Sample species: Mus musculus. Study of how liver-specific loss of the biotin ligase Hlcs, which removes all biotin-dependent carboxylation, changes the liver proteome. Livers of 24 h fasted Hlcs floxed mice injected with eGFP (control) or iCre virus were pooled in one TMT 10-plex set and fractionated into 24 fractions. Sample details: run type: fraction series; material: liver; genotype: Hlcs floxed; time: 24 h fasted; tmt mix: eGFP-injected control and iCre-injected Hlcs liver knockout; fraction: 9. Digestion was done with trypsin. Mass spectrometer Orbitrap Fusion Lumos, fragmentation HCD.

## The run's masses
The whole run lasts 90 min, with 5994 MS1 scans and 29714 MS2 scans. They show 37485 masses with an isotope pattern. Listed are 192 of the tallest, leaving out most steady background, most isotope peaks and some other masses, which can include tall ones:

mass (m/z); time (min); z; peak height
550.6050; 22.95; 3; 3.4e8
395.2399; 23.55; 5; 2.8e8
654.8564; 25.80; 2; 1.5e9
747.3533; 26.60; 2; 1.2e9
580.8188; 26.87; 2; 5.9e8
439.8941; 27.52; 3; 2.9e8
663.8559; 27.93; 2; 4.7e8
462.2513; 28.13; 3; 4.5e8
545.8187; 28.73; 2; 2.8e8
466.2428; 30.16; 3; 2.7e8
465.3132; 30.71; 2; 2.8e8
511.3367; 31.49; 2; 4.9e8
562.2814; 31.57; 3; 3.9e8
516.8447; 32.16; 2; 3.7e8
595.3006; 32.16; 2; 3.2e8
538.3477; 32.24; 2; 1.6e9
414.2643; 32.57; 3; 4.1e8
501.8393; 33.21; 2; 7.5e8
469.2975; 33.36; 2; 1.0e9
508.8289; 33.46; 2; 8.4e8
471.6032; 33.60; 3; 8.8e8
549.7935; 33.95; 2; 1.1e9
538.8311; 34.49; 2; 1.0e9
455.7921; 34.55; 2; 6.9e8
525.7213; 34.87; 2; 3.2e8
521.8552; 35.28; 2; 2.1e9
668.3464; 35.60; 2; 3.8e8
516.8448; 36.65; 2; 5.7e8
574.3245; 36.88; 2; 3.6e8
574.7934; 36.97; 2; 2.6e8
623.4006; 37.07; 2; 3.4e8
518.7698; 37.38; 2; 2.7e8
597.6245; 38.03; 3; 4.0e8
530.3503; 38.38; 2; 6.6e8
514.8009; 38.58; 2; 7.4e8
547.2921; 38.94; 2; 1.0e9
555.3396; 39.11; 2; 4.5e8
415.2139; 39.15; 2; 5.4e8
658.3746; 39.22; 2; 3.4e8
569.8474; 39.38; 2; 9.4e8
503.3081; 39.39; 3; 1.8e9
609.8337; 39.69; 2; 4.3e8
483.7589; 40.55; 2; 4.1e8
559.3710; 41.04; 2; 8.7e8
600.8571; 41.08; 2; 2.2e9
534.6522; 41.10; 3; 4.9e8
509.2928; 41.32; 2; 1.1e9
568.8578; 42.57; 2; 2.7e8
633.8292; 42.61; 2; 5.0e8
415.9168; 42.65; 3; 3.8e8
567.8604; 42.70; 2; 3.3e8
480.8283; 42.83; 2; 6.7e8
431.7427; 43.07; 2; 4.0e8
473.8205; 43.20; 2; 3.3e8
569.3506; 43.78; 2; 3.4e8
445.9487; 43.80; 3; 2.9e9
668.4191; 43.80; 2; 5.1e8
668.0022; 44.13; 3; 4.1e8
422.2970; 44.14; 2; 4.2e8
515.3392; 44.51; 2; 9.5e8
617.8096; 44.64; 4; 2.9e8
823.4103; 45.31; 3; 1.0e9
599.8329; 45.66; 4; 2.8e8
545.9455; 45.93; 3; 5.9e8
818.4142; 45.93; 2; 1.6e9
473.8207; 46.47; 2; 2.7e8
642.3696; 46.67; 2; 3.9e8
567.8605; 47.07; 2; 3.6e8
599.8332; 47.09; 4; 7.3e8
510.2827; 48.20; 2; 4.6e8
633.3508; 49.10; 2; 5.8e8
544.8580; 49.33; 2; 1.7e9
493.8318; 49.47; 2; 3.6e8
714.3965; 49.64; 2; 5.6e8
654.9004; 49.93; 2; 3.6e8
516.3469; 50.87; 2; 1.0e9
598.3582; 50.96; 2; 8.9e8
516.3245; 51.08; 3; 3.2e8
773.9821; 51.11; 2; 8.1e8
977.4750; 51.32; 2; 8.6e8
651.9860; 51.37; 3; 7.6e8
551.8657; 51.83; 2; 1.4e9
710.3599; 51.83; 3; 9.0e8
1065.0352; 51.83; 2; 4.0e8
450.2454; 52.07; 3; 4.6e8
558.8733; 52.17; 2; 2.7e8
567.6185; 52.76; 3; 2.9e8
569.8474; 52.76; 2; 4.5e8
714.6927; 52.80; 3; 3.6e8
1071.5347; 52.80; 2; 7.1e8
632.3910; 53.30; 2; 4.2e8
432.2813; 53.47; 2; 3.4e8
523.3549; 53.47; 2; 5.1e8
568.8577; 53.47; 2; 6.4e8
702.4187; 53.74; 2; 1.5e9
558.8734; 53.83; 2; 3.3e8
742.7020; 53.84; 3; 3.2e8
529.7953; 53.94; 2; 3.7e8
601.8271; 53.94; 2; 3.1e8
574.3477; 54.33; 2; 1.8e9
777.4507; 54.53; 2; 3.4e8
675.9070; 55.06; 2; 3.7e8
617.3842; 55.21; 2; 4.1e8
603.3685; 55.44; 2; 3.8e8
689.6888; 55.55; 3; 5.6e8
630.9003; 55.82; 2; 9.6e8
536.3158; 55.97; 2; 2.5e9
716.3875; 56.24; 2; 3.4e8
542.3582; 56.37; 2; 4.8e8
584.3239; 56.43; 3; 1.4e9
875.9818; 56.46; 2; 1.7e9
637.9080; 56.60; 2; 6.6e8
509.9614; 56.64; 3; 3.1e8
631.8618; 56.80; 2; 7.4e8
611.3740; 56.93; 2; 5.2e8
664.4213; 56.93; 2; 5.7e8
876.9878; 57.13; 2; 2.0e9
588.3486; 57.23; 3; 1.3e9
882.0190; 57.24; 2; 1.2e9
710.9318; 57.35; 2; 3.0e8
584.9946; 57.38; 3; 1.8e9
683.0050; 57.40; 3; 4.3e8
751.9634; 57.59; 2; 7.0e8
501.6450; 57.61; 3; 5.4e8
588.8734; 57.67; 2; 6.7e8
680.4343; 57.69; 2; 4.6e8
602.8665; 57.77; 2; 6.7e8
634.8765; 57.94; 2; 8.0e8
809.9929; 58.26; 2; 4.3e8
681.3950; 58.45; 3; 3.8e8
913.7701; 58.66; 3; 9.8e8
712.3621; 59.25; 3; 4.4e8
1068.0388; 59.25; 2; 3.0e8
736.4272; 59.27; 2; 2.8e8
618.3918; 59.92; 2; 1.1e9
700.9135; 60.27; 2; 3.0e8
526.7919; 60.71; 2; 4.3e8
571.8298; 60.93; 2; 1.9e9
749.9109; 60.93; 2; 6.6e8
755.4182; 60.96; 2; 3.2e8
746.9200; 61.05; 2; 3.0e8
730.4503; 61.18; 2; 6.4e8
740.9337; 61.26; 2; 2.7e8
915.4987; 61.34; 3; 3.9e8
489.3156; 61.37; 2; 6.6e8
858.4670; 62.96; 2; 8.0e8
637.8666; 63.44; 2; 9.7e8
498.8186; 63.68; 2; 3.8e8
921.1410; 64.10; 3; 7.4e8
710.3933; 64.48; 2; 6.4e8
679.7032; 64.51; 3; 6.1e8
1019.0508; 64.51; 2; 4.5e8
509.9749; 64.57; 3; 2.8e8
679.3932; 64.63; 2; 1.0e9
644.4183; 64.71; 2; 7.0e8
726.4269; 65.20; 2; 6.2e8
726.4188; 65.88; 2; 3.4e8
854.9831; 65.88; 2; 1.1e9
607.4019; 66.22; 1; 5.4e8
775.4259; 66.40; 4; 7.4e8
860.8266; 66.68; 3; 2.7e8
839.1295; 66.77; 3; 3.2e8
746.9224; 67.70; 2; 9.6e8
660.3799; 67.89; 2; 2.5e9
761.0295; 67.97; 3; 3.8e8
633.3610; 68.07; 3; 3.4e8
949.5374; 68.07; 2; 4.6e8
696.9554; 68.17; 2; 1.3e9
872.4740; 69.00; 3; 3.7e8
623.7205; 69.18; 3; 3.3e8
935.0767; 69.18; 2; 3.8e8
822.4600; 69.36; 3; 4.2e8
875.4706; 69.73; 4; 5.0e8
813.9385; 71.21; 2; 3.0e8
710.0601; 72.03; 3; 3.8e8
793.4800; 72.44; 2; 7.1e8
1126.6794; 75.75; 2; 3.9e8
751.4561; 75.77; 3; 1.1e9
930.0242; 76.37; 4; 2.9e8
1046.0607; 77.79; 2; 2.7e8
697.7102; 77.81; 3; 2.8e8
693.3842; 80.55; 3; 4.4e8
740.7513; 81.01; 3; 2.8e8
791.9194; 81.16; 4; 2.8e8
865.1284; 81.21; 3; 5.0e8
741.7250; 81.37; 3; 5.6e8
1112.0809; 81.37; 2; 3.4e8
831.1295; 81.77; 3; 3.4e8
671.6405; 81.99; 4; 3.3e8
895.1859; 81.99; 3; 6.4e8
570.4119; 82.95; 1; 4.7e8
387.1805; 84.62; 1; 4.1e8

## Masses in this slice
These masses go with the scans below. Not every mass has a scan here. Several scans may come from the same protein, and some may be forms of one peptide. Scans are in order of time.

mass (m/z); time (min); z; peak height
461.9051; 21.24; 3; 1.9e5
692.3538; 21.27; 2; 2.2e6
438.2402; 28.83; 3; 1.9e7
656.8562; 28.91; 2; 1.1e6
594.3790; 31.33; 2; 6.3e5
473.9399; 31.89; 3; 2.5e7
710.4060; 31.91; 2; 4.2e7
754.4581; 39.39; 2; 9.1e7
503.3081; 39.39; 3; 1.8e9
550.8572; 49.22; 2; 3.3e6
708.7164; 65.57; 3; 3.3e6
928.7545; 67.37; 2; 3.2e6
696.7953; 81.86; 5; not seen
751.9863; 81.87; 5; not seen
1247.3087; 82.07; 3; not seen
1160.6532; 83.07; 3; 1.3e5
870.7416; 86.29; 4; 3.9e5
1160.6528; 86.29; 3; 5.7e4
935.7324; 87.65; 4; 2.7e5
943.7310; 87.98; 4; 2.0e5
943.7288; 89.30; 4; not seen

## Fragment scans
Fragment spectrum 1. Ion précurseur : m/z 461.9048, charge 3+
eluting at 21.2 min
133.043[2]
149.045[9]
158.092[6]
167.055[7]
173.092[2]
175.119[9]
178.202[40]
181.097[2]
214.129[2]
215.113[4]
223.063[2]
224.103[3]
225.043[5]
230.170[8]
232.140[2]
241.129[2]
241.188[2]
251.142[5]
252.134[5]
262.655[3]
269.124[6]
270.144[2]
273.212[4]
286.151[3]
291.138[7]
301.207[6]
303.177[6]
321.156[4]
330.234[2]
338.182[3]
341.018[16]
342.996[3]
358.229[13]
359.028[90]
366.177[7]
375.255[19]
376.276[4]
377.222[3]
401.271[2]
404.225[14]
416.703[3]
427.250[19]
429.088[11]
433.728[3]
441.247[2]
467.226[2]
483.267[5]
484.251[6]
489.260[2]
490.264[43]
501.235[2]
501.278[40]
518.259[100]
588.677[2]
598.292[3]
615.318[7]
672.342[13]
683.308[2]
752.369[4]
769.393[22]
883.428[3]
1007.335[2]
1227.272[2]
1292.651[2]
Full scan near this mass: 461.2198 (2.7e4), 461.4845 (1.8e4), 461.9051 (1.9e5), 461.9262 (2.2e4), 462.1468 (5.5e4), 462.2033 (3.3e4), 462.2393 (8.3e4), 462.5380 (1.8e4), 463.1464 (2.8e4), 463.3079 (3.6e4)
Rank 1: [TMT6plex]-AGC[Carbamidomethyl]PPGNPTAGR (confident, 99%)
Source protein: Tryptophan--tRNA ligase, cytoplasmic (Wars1, P32921)
Assignments:
- imm. C(cam), 133.043
- y1-NH3, 158.092
- TA internal, 173.092
- y1, 175.119
- y2-H2O, 214.129
- y2-NH3, 215.113
- whole tag, 230.170
- y2, 232.140
- y5^2, 251.142
- PPG internal, 252.134
- PGN internal, 269.124
- PTA internal, 270.144
- a1, 273.212
- y3-NH3, 286.151
- b1, 301.207
- y3, 303.177
- a2, 330.234
- b2, 358.229
- PPGN internal, 366.177
- y4, 404.225
- y9^2, 433.728
- PGNPT internal, 467.226
- y5-H2O, 483.267
- y5-NH3, 484.251
- a3, 490.264
- y5, 501.278
- b3, 518.259
- y6-NH3, 598.292
- b4, 615.318
- y7, 672.342
- y8-NH3, 752.369
- b6, 769.393
- b7, 883.428

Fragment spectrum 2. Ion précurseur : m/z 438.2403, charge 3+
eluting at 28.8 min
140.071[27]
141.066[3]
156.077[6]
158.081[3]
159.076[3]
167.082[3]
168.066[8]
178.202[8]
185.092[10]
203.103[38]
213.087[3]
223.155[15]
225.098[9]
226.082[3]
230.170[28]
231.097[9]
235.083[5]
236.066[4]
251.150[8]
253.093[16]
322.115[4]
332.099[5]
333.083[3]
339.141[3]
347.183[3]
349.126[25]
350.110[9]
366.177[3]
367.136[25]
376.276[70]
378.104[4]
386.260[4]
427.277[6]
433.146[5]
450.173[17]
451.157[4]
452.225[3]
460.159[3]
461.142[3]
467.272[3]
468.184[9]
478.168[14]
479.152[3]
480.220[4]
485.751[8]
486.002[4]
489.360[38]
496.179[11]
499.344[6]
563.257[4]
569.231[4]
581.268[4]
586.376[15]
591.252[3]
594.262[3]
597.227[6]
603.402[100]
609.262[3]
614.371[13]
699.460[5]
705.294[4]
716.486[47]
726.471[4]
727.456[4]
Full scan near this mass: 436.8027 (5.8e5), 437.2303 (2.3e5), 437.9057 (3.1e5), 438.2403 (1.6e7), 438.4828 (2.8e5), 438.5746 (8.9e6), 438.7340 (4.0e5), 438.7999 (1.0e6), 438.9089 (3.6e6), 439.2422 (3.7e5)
Rank 1: TENDHINLK[TMT6plex] (confident, 99%)
Source protein: Small ubiquitin-related modifier 3 (Sumo3, Q9Z172)
Assignments:
- a2, 203.103
- b2-H2O, 213.087
- HI-CO internal, 223.155
- DH-CO internal, 225.098
- whole tag, 230.170
- b2, 231.097
- HI internal, 251.150
- DH internal, 253.093
- DHI internal, 366.177
- NDH internal, 367.136
- y1, 376.276
- y5^2, 427.277
- NDHI internal, 480.220
- y2, 489.360
- ENDH internal, 496.179
- a5, 569.231
- y3-NH3, 586.376
- b5, 597.227
- y3, 603.402
- y4-NH3, 699.460
- y4, 716.486

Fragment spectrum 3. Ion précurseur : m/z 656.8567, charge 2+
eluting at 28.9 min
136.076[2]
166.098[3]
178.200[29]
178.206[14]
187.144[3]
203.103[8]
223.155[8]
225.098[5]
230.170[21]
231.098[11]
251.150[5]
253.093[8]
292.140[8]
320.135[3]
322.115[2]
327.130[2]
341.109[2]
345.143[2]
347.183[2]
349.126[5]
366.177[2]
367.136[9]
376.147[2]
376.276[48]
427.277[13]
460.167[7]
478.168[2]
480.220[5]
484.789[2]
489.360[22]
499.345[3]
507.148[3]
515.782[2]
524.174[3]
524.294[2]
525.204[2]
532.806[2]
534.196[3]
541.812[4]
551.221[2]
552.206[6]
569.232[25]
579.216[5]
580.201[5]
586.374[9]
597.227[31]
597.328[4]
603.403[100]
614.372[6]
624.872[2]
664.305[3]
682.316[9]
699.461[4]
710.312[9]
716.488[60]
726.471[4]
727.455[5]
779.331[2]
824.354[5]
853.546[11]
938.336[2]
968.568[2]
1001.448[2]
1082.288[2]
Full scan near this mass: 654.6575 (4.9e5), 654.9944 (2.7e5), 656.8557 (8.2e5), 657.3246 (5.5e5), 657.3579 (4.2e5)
Same neutral mass as scan 2, at another charge and at about the same time. Shared peaks include scan 2's b2, b5, y1, y2, y3, y4 and y5^2.
Rank 1: TENDHINLK[TMT6plex] (confident, 99%)
Source protein: Small ubiquitin-related modifier 3 (Sumo3, Q9Z172)
Assignments:
- a2, 203.103
- HI-CO internal, 223.155
- DH-CO internal, 225.098
- whole tag, 230.170
- b2, 231.098
- HI internal, 251.150
- DH internal, 253.093
- b3-H2O, 327.130
- b3, 345.143
- DHI internal, 366.177
- NDH internal, 367.136
- y1, 376.276
- y5^2, 427.277
- b4, 460.167
- NDHI internal, 480.220
- y6^2, 484.789
- y2, 489.360
- y7-H2O^2, 532.806
- y7^2, 541.812
- a5, 569.232
- b5-H2O, 579.216
- b5-NH3, 580.201
- y3-NH3, 586.374
- b5, 597.227
- y8-H2O^2, 597.328
- y3, 603.403
- a6, 682.316
- y4-NH3, 699.461
- b6, 710.312
- y4, 716.488
- b7, 824.354
- y5, 853.546
- y6, 968.568

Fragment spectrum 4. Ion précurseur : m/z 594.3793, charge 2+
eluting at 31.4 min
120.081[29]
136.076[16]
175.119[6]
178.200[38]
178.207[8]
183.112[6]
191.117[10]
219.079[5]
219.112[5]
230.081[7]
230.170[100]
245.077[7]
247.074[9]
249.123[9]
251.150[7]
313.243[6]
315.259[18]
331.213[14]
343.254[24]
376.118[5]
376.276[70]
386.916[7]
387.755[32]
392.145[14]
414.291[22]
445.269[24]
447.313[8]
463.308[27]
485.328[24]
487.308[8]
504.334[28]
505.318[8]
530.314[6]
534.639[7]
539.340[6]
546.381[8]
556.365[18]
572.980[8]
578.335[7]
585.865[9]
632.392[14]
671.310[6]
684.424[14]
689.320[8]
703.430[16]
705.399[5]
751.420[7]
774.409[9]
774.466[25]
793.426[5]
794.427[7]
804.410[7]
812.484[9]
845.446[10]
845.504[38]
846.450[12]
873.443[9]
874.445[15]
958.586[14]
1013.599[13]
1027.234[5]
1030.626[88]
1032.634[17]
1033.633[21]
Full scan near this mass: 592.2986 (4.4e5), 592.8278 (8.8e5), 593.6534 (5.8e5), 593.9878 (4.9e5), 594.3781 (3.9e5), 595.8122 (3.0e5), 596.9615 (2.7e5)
Rank 1: [TMT6plex]-LAAAQQK[TMT6plex] (confident, 99%)
Source protein: Insulin-like growth factor-binding protein 1 (Igfbp1, P47876)
Assignments:
- whole tag, 230.170
- a1, 315.259
- b1, 343.254
- y1, 376.276
- b2, 414.291
- b3, 485.328
- y2-NH3, 487.308
- y2, 504.334
- b4, 556.365
- p-NH3^2, 585.865
- y3, 632.392
- b5, 684.424
- y4, 703.430
- y5, 774.466
- b6, 812.484
- y6, 845.504

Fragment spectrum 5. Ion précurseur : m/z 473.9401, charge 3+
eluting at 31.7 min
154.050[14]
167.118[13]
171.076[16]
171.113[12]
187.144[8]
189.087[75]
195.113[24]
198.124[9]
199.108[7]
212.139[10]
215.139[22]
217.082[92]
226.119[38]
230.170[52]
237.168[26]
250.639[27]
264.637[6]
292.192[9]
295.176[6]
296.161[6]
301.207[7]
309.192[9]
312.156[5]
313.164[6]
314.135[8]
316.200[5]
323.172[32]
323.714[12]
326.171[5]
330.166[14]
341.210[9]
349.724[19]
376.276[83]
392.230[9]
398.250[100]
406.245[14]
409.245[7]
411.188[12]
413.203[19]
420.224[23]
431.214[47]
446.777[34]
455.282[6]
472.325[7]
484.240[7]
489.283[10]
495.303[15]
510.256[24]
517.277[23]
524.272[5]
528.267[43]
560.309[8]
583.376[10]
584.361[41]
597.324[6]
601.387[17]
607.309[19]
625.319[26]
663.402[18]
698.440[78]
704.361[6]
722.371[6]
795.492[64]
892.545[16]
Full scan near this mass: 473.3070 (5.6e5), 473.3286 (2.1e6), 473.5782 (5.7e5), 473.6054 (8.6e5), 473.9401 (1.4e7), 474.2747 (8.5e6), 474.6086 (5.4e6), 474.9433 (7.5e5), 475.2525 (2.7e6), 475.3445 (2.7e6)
Rank 1: SEITPPPPQPK[TMT6plex] (confident, 99%)
Source protein: Lipoamide acyltransferase component of branched-chain alpha-keto acid dehydrogenase complex, mitochondrial (Dbt, P53395)
Assignments:
- PP-CO internal, 167.118
- TP-CO internal, 171.113
- IT-CO internal, 187.144
- a2, 189.087
- PP internal, 195.113
- PQ-CO internal, 198.124
- TP internal, 199.108
- IT internal, 215.139
- b2, 217.082
- PQ internal, 226.119
- whole tag, 230.170
- y2^2, 237.168
- TPP internal, 296.161
- b3-H2O, 312.156
- PPQ internal, 323.172
- b3, 330.166
- y4-NH3^2, 341.210
- y4^2, 349.724
- y1, 376.276
- y5^2, 398.250
- ITPP internal, 409.245
- b4-H2O, 413.203
- PPPQ internal, 420.224
- b4, 431.214
- y6^2, 446.777
- y7^2, 495.303
- b5-H2O, 510.256
- PPPPQ internal, 517.277
- b5, 528.267
- y3-H2O, 583.376
- y3-NH3, 584.361
- a6, 597.324
- y3, 601.387
- b6-H2O, 607.309
- b6, 625.319
- y4, 698.440
- b7-H2O, 704.361
- b7, 722.371
- y5, 795.492
- y6, 892.545

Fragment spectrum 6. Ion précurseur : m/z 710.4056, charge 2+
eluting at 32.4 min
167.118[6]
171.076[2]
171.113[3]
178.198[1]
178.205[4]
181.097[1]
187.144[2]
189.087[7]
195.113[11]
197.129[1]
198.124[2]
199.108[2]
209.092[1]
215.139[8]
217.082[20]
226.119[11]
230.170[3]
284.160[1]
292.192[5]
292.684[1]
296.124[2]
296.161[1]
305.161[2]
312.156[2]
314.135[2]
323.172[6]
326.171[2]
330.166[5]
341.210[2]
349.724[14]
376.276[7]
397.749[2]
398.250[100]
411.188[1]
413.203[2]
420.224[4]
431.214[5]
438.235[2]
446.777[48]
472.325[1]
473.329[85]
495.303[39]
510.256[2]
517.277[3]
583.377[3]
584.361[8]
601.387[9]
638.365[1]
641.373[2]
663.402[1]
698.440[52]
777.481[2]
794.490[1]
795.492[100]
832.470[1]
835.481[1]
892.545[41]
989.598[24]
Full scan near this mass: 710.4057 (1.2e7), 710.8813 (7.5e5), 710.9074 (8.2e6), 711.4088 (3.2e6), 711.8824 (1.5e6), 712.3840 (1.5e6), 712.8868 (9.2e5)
The same neutral mass as scan 5, at another charge. The peaks in common include scan 5's y1, y3, y4, y5, y5^2, y6, y6^2 and y7^2.
Rank 1: SEITPPPPQPK[TMT6plex] (confident, 99%)
Source protein: Lipoamide acyltransferase component of branched-chain alpha-keto acid dehydrogenase complex, mitochondrial (Dbt, P53395)
Assignments:
- PP-CO internal, 167.118
- TP-CO internal, 171.113
- TP-H2O internal, 181.097
- IT-CO internal, 187.144
- a2, 189.087
- PP internal, 195.113
- IT-H2O internal, 197.129
- PQ-CO internal, 198.124
- TP internal, 199.108
- IT internal, 215.139
- b2, 217.082
- PQ internal, 226.119
- whole tag, 230.170
- TPP internal, 296.161
- b3-H2O, 312.156
- PPQ internal, 323.172
- b3, 330.166
- y1, 376.276
- y5^2, 398.250
- b4-H2O, 413.203
- PPPQ internal, 420.224
- b4, 431.214
- y6^2, 446.777
- y2, 473.329
- y7^2, 495.303
- b5-H2O, 510.256
- PPPPQ internal, 517.277
- y3-H2O, 583.377
- y3-NH3, 584.361
- y3, 601.387
- y4, 698.440
- y5, 795.492
- y6, 892.545
- y7, 989.598

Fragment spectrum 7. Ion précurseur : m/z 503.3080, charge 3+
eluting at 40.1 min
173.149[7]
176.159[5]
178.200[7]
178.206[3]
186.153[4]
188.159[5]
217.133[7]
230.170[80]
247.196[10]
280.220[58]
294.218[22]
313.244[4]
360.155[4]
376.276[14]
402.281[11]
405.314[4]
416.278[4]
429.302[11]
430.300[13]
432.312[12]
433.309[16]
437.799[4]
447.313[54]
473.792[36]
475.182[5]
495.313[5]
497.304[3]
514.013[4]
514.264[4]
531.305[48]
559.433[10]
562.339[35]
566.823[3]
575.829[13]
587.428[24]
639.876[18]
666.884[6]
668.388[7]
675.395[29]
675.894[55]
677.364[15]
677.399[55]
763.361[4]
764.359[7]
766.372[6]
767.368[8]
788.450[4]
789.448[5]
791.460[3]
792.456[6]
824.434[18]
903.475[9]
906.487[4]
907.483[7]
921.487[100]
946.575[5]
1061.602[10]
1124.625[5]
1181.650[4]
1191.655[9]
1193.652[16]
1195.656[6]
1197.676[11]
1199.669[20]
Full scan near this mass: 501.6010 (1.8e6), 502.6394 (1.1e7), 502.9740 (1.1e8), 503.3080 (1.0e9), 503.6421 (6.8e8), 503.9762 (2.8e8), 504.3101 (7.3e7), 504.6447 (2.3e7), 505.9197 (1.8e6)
Rank 1: [TMT6plex]-K[TMT6plex]PFDDAK[TMT6plex] (confident, 99%)
Source protein: Glutathione S-transferase A3 (Gsta3, P30115)
Assignments:
- whole tag, 230.170
- b1^2, 294.218
- PFD internal, 360.155
- y1, 376.276
- b3^2, 416.278
- y2-H2O, 429.302
- y2, 447.313
- b4^2, 473.792
- PFDD internal, 475.182
- p-H2O^3, 497.304
- b5^2, 531.305
- a1, 559.433
- y3, 562.339
- b6^2, 566.823
- b1, 587.428
- y4, 677.364
- y5, 824.434
- y6-H2O, 903.475
- y6, 921.487
- b4, 946.575
- b5, 1061.602

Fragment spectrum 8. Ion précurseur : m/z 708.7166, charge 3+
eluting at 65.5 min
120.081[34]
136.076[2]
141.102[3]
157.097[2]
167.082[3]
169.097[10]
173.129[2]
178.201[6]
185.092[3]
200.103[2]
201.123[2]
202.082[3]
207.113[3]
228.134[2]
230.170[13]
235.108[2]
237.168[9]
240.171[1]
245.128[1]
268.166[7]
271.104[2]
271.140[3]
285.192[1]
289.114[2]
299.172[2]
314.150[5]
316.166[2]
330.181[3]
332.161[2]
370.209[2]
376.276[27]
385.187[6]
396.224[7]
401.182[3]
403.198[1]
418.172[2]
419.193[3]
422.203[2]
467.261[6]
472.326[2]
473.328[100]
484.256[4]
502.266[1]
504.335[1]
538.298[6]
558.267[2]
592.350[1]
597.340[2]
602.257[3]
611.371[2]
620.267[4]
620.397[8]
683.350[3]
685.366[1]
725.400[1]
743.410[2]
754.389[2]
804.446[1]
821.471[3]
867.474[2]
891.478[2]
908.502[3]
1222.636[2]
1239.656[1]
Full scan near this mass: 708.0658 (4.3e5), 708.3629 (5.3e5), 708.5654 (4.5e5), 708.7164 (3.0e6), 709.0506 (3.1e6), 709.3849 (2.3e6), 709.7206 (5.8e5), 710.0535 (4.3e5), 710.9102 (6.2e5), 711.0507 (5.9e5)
Rank 1: ISFPAVQAAPSFSNSFPK[TMT6plex] (probable, 90%)
Source protein: Tryptophan--tRNA ligase, cytoplasmic (Wars1, P32921)
Assignments:
- imm. F, 120.081
- PA-CO internal, 141.102
- PS-CO internal, 157.097
- PS-H2O internal, 167.082
- PA internal, 169.097
- a2, 173.129
- PS internal, 185.092
- QA internal, 200.103
- b2, 201.123
- SN internal, 202.082
- SF-CO internal, 207.113
- VQ internal, 228.134
- whole tag, 230.170
- SF internal, 235.108
- y2^2, 237.168
- FP internal, 245.128
- PAV internal, 268.166
- SNS-H2O internal, 271.104
- QAA internal, 271.140
- SNS internal, 289.114
- AVQ internal, 299.172
- SFP-H2O internal, 314.150
- FPA internal, 316.166
- b3-H2O, 330.181
- SFP internal, 332.161
- AVQA internal, 370.209
- y1, 376.276
- PAVQ internal, 396.224
- SFPA internal, 403.198
- PSFS internal, 419.193
- PAVQA internal, 467.261
- y2, 473.328
- PAVQAA internal, 538.298
- b6-H2O, 597.340
- PSFSNS internal, 620.267
- y3, 620.397
- b7-H2O, 725.400
- b7, 743.410
- y5-NH3, 804.446
- y5, 821.471
- b9-H2O, 867.474
- y6-NH3, 891.478
- y6, 908.502
- y9-NH3, 1222.636
- y9, 1239.656

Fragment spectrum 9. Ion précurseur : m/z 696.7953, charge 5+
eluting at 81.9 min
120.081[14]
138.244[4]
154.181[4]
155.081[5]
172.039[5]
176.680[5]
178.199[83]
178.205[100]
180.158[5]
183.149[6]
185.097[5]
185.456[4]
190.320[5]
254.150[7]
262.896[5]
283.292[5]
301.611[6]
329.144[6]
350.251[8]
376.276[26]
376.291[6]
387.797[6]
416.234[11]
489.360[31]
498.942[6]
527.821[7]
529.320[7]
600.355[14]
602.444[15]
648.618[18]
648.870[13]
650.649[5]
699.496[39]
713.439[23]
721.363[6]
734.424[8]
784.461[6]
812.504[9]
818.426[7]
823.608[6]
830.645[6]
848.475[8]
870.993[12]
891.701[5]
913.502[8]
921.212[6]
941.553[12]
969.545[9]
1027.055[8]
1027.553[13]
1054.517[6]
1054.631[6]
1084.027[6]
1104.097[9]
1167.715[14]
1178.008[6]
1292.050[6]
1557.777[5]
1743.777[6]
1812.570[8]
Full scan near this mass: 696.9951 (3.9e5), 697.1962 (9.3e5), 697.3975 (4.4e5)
Rank 1: [TMT6plex]-ADIALVELLYHVEELDPGVVDNFPLLK[TMT6plex] (confident, 99%)
Source protein: Glutathione S-transferase A3 (Gsta3, P30115)
Assignments:
- imm. F, 120.081
- PGV internal, 254.150
- VDN internal, 329.144
- y4^2, 350.251
- y1, 376.276
- b2, 416.234
- y2, 489.360
- b3, 529.320
- b4, 600.355
- y3, 602.444
- y4, 699.496
- b5, 713.439
- b11^2, 734.424
- b6, 812.504
- b13^2, 848.475
- b7, 941.553
- b15^2, 969.545
- b16^2, 1027.055
- b16^2 isotope, 1027.553
- b8, 1054.631
- b18^2, 1104.097
- b9, 1167.715

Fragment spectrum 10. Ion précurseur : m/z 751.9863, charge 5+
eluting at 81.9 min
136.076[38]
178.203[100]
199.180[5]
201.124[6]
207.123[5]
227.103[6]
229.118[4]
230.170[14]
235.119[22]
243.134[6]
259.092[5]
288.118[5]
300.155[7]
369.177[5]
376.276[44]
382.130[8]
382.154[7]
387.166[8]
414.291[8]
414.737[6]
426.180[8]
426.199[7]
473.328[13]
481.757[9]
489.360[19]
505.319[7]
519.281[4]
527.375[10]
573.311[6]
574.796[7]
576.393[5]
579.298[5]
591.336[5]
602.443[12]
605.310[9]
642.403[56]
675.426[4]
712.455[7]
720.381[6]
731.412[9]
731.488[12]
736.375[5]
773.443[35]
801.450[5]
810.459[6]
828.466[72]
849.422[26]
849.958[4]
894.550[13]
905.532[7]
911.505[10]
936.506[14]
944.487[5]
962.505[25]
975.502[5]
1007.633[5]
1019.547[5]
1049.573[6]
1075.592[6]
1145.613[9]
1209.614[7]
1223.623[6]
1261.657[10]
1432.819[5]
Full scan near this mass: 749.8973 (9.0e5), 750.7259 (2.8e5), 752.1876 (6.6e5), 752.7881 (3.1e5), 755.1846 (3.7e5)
Rank 1: [TMT6plex]-AIIDMYTEGVADLEIMILYYPHM[Oxidation]PPEEK[TMT6plex] (probable, 90%)
Source protein: Glutathione S-transferase A3 (Gsta3, P30115)
Assignments:
- imm. Y, 136.076
- ID-CO internal, 201.124
- PH-CO internal, 207.123
- PE internal, 227.103
- ID internal, 229.118
- whole tag, 230.170
- PH internal, 235.119
- LE internal, 243.134
- EE internal, 259.092
- TEG internal, 288.118
- ADL internal, 300.155
- y1, 376.276
- PHM[Oxidation] internal, 382.154
- b2, 414.291
- y5^2, 414.737
- y2, 505.319
- b3, 527.375
- y8-CH4SO^2, 573.311
- y8^2, 605.310
- b4, 642.403
- y4, 731.412
- b5, 773.443
- y5-H2O, 810.459
- y5, 828.466
- y6-CH4SO, 911.505
- b6, 936.506
- y6, 975.502
- b7-H2O, 1019.547
- y8-CH4SO, 1145.613
- y8, 1209.614
- b9, 1223.623

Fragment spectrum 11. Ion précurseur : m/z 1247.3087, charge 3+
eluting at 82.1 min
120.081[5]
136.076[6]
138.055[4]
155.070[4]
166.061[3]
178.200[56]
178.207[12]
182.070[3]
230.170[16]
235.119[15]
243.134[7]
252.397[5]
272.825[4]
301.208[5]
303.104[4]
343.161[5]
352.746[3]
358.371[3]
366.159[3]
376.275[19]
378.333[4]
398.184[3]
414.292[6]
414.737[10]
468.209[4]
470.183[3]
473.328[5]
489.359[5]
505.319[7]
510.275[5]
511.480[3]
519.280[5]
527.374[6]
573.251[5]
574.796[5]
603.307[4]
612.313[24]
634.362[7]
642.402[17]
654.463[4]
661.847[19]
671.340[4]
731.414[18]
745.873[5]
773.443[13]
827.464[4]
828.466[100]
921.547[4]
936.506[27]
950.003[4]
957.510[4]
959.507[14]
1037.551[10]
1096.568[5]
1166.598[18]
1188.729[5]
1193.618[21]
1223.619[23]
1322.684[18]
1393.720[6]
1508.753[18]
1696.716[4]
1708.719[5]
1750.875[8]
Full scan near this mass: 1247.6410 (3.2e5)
Compared with scan 10, this peptide measures about 15.99 Da lighter. Recurring here: scan 10's b5, b6, b9, y1, y2, y4, y5 and y5^2. Moved by the same mass: scan 10's y6 to 959.507, y8 to 1193.618.
Rank 1: [TMT6plex]-AIIDMYTEGVADLEIMILYYPHMPPEEK[TMT6plex] (confident, 99%)
Source protein: Glutathione S-transferase A3 (Gsta3, P30115)
Assignments:
- imm. Y, 136.076
- whole tag, 230.170
- PH internal, 235.119
- LE internal, 243.134
- b1, 301.208
- GVAD internal, 343.161
- PHM internal, 366.159
- y1, 376.275
- YPH internal, 398.184
- b2, 414.292
- y5^2, 414.737
- y2, 505.319
- b3, 527.374
- y3, 634.362
- b4, 642.402
- y4, 731.414
- b5, 773.443
- y5, 828.466
- b6, 936.506
- y6, 959.507
- b7, 1037.551
- y7, 1096.568
- b8, 1166.598
- y8, 1193.618
- b9, 1223.619
- b10, 1322.684
- b11, 1393.720
- b12, 1508.753
- b14, 1750.875

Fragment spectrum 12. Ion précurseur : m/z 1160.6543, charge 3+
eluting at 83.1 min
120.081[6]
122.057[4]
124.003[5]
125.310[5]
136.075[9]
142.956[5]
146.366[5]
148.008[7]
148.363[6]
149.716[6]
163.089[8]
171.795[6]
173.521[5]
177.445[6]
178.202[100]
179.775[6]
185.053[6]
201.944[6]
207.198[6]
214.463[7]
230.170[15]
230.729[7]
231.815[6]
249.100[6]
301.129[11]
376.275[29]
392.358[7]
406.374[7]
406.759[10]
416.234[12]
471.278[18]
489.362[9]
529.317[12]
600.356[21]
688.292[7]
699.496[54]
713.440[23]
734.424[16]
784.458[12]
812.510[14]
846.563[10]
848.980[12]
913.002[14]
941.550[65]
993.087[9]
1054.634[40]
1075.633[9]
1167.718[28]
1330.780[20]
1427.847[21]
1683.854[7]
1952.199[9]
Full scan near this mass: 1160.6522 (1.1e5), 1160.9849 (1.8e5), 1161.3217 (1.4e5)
Same neutral mass as scan 9, in a different charge state. Recurring here: that scan's b6, b7, b8, b9, b11^2, y1, y2 and y4.
Rank 1: [TMT6plex]-ADIALVELLYHVEELDPGVVDNFPLLK[TMT6plex] (confident, 99%)
Source protein: Glutathione S-transferase A3 (Gsta3, P30115)
Assignments:
- imm. F, 120.081
- imm. Y, 136.075
- whole tag, 230.170
- YH internal, 301.129
- y1, 376.275
- b2, 416.234
- y2, 489.362
- b3, 529.317
- b4, 600.356
- y4, 699.496
- b5, 713.440
- b11^2, 734.424
- b6, 812.510
- y5, 846.563
- b14^2, 913.002
- b7, 941.550
- b8, 1054.634
- y7, 1075.633
- b9, 1167.718
- b10, 1330.780
- y11, 1427.847

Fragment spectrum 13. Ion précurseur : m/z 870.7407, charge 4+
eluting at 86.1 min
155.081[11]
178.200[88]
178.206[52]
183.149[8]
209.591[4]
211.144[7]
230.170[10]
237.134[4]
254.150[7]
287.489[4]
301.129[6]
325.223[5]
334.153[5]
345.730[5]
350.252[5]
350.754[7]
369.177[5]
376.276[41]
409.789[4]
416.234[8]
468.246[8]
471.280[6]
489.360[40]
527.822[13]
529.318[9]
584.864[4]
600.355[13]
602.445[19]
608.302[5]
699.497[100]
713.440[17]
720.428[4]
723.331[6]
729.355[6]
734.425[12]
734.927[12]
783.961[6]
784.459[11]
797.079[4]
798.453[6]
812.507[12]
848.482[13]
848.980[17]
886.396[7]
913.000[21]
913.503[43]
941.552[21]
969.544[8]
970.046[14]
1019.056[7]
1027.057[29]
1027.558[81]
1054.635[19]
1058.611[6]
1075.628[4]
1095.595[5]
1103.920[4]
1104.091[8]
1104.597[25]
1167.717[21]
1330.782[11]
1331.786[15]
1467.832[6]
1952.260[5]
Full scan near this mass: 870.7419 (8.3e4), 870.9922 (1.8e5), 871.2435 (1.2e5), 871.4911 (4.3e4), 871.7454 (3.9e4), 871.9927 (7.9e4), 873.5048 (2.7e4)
Same neutral mass as scan 9, in a different charge state, but 4 min later. Shared peaks include scan 9's b15^2, b16^2, b18^2, y1, y2, y3, y4 and y4^2.
Rank 1: [TMT6plex]-ADIALVELLYHVEELDPGVVDNFPLLK[TMT6plex] (confident, 99%)
Source protein: Glutathione S-transferase A3 (Gsta3, P30115)
Assignments:
- PG internal, 155.081
- PL-CO internal, 183.149
- PL internal, 211.144
- whole tag, 230.170
- HV internal, 237.134
- PGV internal, 254.150
- YH internal, 301.129
- y4^2, 350.252
- DPGV internal, 369.177
- y1, 376.276
- b2, 416.234
- PGVVD internal, 468.246
- y2, 489.360
- b3, 529.318
- b4, 600.355
- y3, 602.445
- y4, 699.497
- b5, 713.440
- b11^2, 734.425
- b11^2 isotope, 734.927
- b12^2, 783.961
- b6, 812.507
- b13^2, 848.482
- b13^2 isotope, 848.980
- b14^2, 913.000
- b14^2 isotope, 913.503
- b7, 941.552
- b15^2, 969.544
- b15^2 isotope, 970.046
- b16^2, 1027.057
- b8, 1054.635
- y7-NH3, 1058.611
- y7, 1075.628
- b18^2, 1104.091
- b9, 1167.717
- b10, 1330.782
- b10 isotope, 1331.786
- b11, 1467.832

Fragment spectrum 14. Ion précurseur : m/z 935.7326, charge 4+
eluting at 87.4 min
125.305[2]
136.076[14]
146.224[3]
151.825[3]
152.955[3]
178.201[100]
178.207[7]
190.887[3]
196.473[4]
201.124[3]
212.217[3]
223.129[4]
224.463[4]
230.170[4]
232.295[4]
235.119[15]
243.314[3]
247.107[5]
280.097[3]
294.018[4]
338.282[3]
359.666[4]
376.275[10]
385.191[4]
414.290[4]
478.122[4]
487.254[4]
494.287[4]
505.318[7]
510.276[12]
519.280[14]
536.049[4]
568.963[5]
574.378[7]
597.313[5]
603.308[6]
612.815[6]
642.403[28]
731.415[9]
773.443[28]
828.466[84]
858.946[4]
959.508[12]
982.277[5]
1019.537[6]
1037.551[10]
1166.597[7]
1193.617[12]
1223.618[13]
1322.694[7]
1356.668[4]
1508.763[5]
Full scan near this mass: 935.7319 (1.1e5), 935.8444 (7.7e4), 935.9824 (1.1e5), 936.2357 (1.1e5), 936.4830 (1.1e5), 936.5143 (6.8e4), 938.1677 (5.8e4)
The same neutral mass as scan 11, at another charge, but 5 min later. Recurring here: that scan's b10, b12, y1, y2, y4, y5, y6 and y8.
Rank 1: [TMT6plex]-AIIDMYTEGVADLEIMILYYPHMPPEEK[TMT6plex] (confident, 99%)
Source protein: Glutathione S-transferase A3 (Gsta3, P30115)
Assignments:
- imm. Y, 136.076
- whole tag, 230.170
- PH internal, 235.119
- y1, 376.275
- b2, 414.290
- y2, 505.318
- y8^2, 597.313
- b4, 642.403
- y4, 731.415
- b5, 773.443
- y5, 828.466
- y6, 959.508
- b7-H2O, 1019.537
- b7, 1037.551
- b8, 1166.597
- y8, 1193.617
- b9, 1223.618
- b10, 1322.694
- b12, 1508.763

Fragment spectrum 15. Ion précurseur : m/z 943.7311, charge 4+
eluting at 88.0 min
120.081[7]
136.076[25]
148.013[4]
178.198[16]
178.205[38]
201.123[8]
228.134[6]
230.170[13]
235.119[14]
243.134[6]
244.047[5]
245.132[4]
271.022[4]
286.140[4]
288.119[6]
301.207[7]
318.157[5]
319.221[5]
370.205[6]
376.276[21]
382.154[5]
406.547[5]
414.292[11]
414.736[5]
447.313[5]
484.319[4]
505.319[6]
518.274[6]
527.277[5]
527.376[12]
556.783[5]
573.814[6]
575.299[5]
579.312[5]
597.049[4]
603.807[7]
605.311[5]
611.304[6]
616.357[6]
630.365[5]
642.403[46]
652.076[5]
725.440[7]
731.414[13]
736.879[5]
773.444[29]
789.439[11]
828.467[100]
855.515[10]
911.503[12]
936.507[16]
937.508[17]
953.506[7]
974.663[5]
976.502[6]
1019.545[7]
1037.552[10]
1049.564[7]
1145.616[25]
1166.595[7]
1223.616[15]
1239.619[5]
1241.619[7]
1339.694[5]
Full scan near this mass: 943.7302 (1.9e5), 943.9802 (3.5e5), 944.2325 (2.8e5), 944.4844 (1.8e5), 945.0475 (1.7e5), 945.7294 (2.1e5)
Against scan 10, the neutral mass is about 16.00 Da heavier. Shared peaks include that scan's b6, b9, y1, y2, y4, y5, y5^2 and y8^2.
Rank 1: [TMT6plex]-AIIDMYTEGVADLEIM[Oxidation]ILYYPHM[Oxidation]PPEEK[TMT6plex] (confident, 99%)
Source protein: Glutathione S-transferase A3 (Gsta3, P30115)
Assignments:
- imm. Y, 136.076
- GVA internal, 228.134
- whole tag, 230.170
- PH internal, 235.119
- LE internal, 243.134
- EGV internal, 286.140
- TEG internal, 288.119
- b1, 301.207
- y1, 376.276
- PHM[Oxidation] internal, 382.154
- b2, 414.292
- y5^2, 414.736
- y2, 505.319
- b3, 527.376
- y7^2, 556.783
- y8^2, 605.311
- y3-H2O, 616.357
- b4, 642.403
- y4, 731.414
- b5, 773.444
- y5, 828.467
- y6-CH4SO, 911.503
- b6, 936.507
- b6 isotope, 937.508
- b7-H2O, 1019.545
- b7, 1037.552
- y8-CH4SO, 1145.616
- b8, 1166.595
- b9, 1223.616

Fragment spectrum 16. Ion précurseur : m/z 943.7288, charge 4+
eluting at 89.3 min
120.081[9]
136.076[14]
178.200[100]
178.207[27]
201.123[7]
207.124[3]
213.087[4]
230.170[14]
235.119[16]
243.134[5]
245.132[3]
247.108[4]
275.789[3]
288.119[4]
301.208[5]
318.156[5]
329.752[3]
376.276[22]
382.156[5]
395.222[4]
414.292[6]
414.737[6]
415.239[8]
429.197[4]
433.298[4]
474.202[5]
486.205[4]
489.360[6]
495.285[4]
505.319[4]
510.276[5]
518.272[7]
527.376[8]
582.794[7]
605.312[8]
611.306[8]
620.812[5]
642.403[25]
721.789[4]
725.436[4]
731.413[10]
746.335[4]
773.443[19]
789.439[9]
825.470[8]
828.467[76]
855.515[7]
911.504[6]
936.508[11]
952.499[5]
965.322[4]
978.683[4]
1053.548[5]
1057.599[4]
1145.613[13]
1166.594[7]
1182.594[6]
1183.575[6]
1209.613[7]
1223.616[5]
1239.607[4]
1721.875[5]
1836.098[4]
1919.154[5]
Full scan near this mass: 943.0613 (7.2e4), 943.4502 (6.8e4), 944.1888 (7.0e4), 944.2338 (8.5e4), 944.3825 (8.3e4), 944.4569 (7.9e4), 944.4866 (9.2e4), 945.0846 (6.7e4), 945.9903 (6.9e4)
The same precursor as scan 15. A modification may sit on another residue here, which would move the fragments between the two sites. The peaks in common include scan 15's b3, b4, y1, y2, y4, y5, y5^2 and y8^2.
Rank 1: [TMT6plex]-AIIDM[Oxidation]YTEGVADLEIMILYYPHM[Oxidation]PPEEK[TMT6plex] (probable, 95%)
Source protein: Glutathione S-transferase A3 (Gsta3, P30115)
Assignments:
- imm. Y, 136.076
- whole tag, 230.170
- TEG internal, 288.119
- b1, 301.208
- y1, 376.276
- PHM[Oxidation] internal, 382.156
- b2, 414.292
- y5^2, 414.737
- ADLE internal, 429.197
- y2, 505.319
- b3, 527.376
- y8^2, 605.312
- b4, 642.403
- b5-CH4SO, 725.436
- y4, 731.413
- b5, 789.439
- y5, 828.467
- y6-CH4SO, 911.504
- b6, 952.499
- b7, 1053.548
- y8-CH4SO, 1145.613
- b8, 1182.594
- y8, 1209.613
- b9, 1239.607

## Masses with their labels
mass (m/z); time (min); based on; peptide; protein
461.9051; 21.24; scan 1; [TMT6plex]-AGC[Carbamidomethyl]PPGNPTAGR; Wars1
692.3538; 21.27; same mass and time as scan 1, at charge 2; [TMT6plex]-AGC[Carbamidomethyl]PPGNPTAGR; Wars1
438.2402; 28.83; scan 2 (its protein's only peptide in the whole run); TENDHINLK[TMT6plex]; Sumo3 (rests on one peptide)
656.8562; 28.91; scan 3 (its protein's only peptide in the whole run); TENDHINLK[TMT6plex]; Sumo3 (rests on one peptide)
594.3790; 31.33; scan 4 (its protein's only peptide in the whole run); [TMT6plex]-LAAAQQK[TMT6plex]; Igfbp1 (rests on one peptide)
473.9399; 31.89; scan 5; SEITPPPPQPK[TMT6plex]; Dbt
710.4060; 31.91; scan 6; SEITPPPPQPK[TMT6plex]; Dbt
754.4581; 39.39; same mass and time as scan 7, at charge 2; [TMT6plex]-K[TMT6plex]PFDDAK[TMT6plex]; Gsta3
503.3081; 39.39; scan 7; [TMT6plex]-K[TMT6plex]PFDDAK[TMT6plex]; Gsta3
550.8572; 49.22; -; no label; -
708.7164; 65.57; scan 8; ISFPAVQAAPSFSNSFPK[TMT6plex]; Wars1
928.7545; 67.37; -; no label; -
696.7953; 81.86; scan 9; [TMT6plex]-ADIALVELLYHVEELDPGVVDNFPLLK[TMT6plex]; Gsta3
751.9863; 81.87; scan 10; [TMT6plex]-AIIDMYTEGVADLEIMILYYPHM[Oxidation]PPEEK[TMT6plex]; Gsta3
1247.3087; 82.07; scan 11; [TMT6plex]-AIIDMYTEGVADLEIMILYYPHMPPEEK[TMT6plex]; Gsta3
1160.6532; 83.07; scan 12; [TMT6plex]-ADIALVELLYHVEELDPGVVDNFPLLK[TMT6plex]; Gsta3
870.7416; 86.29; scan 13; [TMT6plex]-ADIALVELLYHVEELDPGVVDNFPLLK[TMT6plex]; Gsta3
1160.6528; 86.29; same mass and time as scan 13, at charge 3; [TMT6plex]-ADIALVELLYHVEELDPGVVDNFPLLK[TMT6plex]; Gsta3
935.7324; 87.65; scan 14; [TMT6plex]-AIIDMYTEGVADLEIMILYYPHMPPEEK[TMT6plex]; Gsta3
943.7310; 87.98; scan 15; [TMT6plex]-AIIDMYTEGVADLEIM[Oxidation]ILYYPHM[Oxidation]PPEEK[TMT6plex]; Gsta3
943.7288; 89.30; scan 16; [TMT6plex]-AIIDM[Oxidation]YTEGVADLEIMILYYPHM[Oxidation]PPEEK[TMT6plex]; Gsta3

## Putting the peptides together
- Scans 1 and 8: 2 peptides of Tryptophan--tRNA ligase, cytoplasmic (Wars1, P32921). These scans cover residues 64-75 and 282-299 of its 481 residues.
- Scans 7, 9, 10, 11, 12, 13, 14, 15 and 16: 3 peptides of Glutathione S-transferase A3 (Gsta3, P30115). These scans cover residues 90-117, 156-182 and 205-211 of its 221 residues.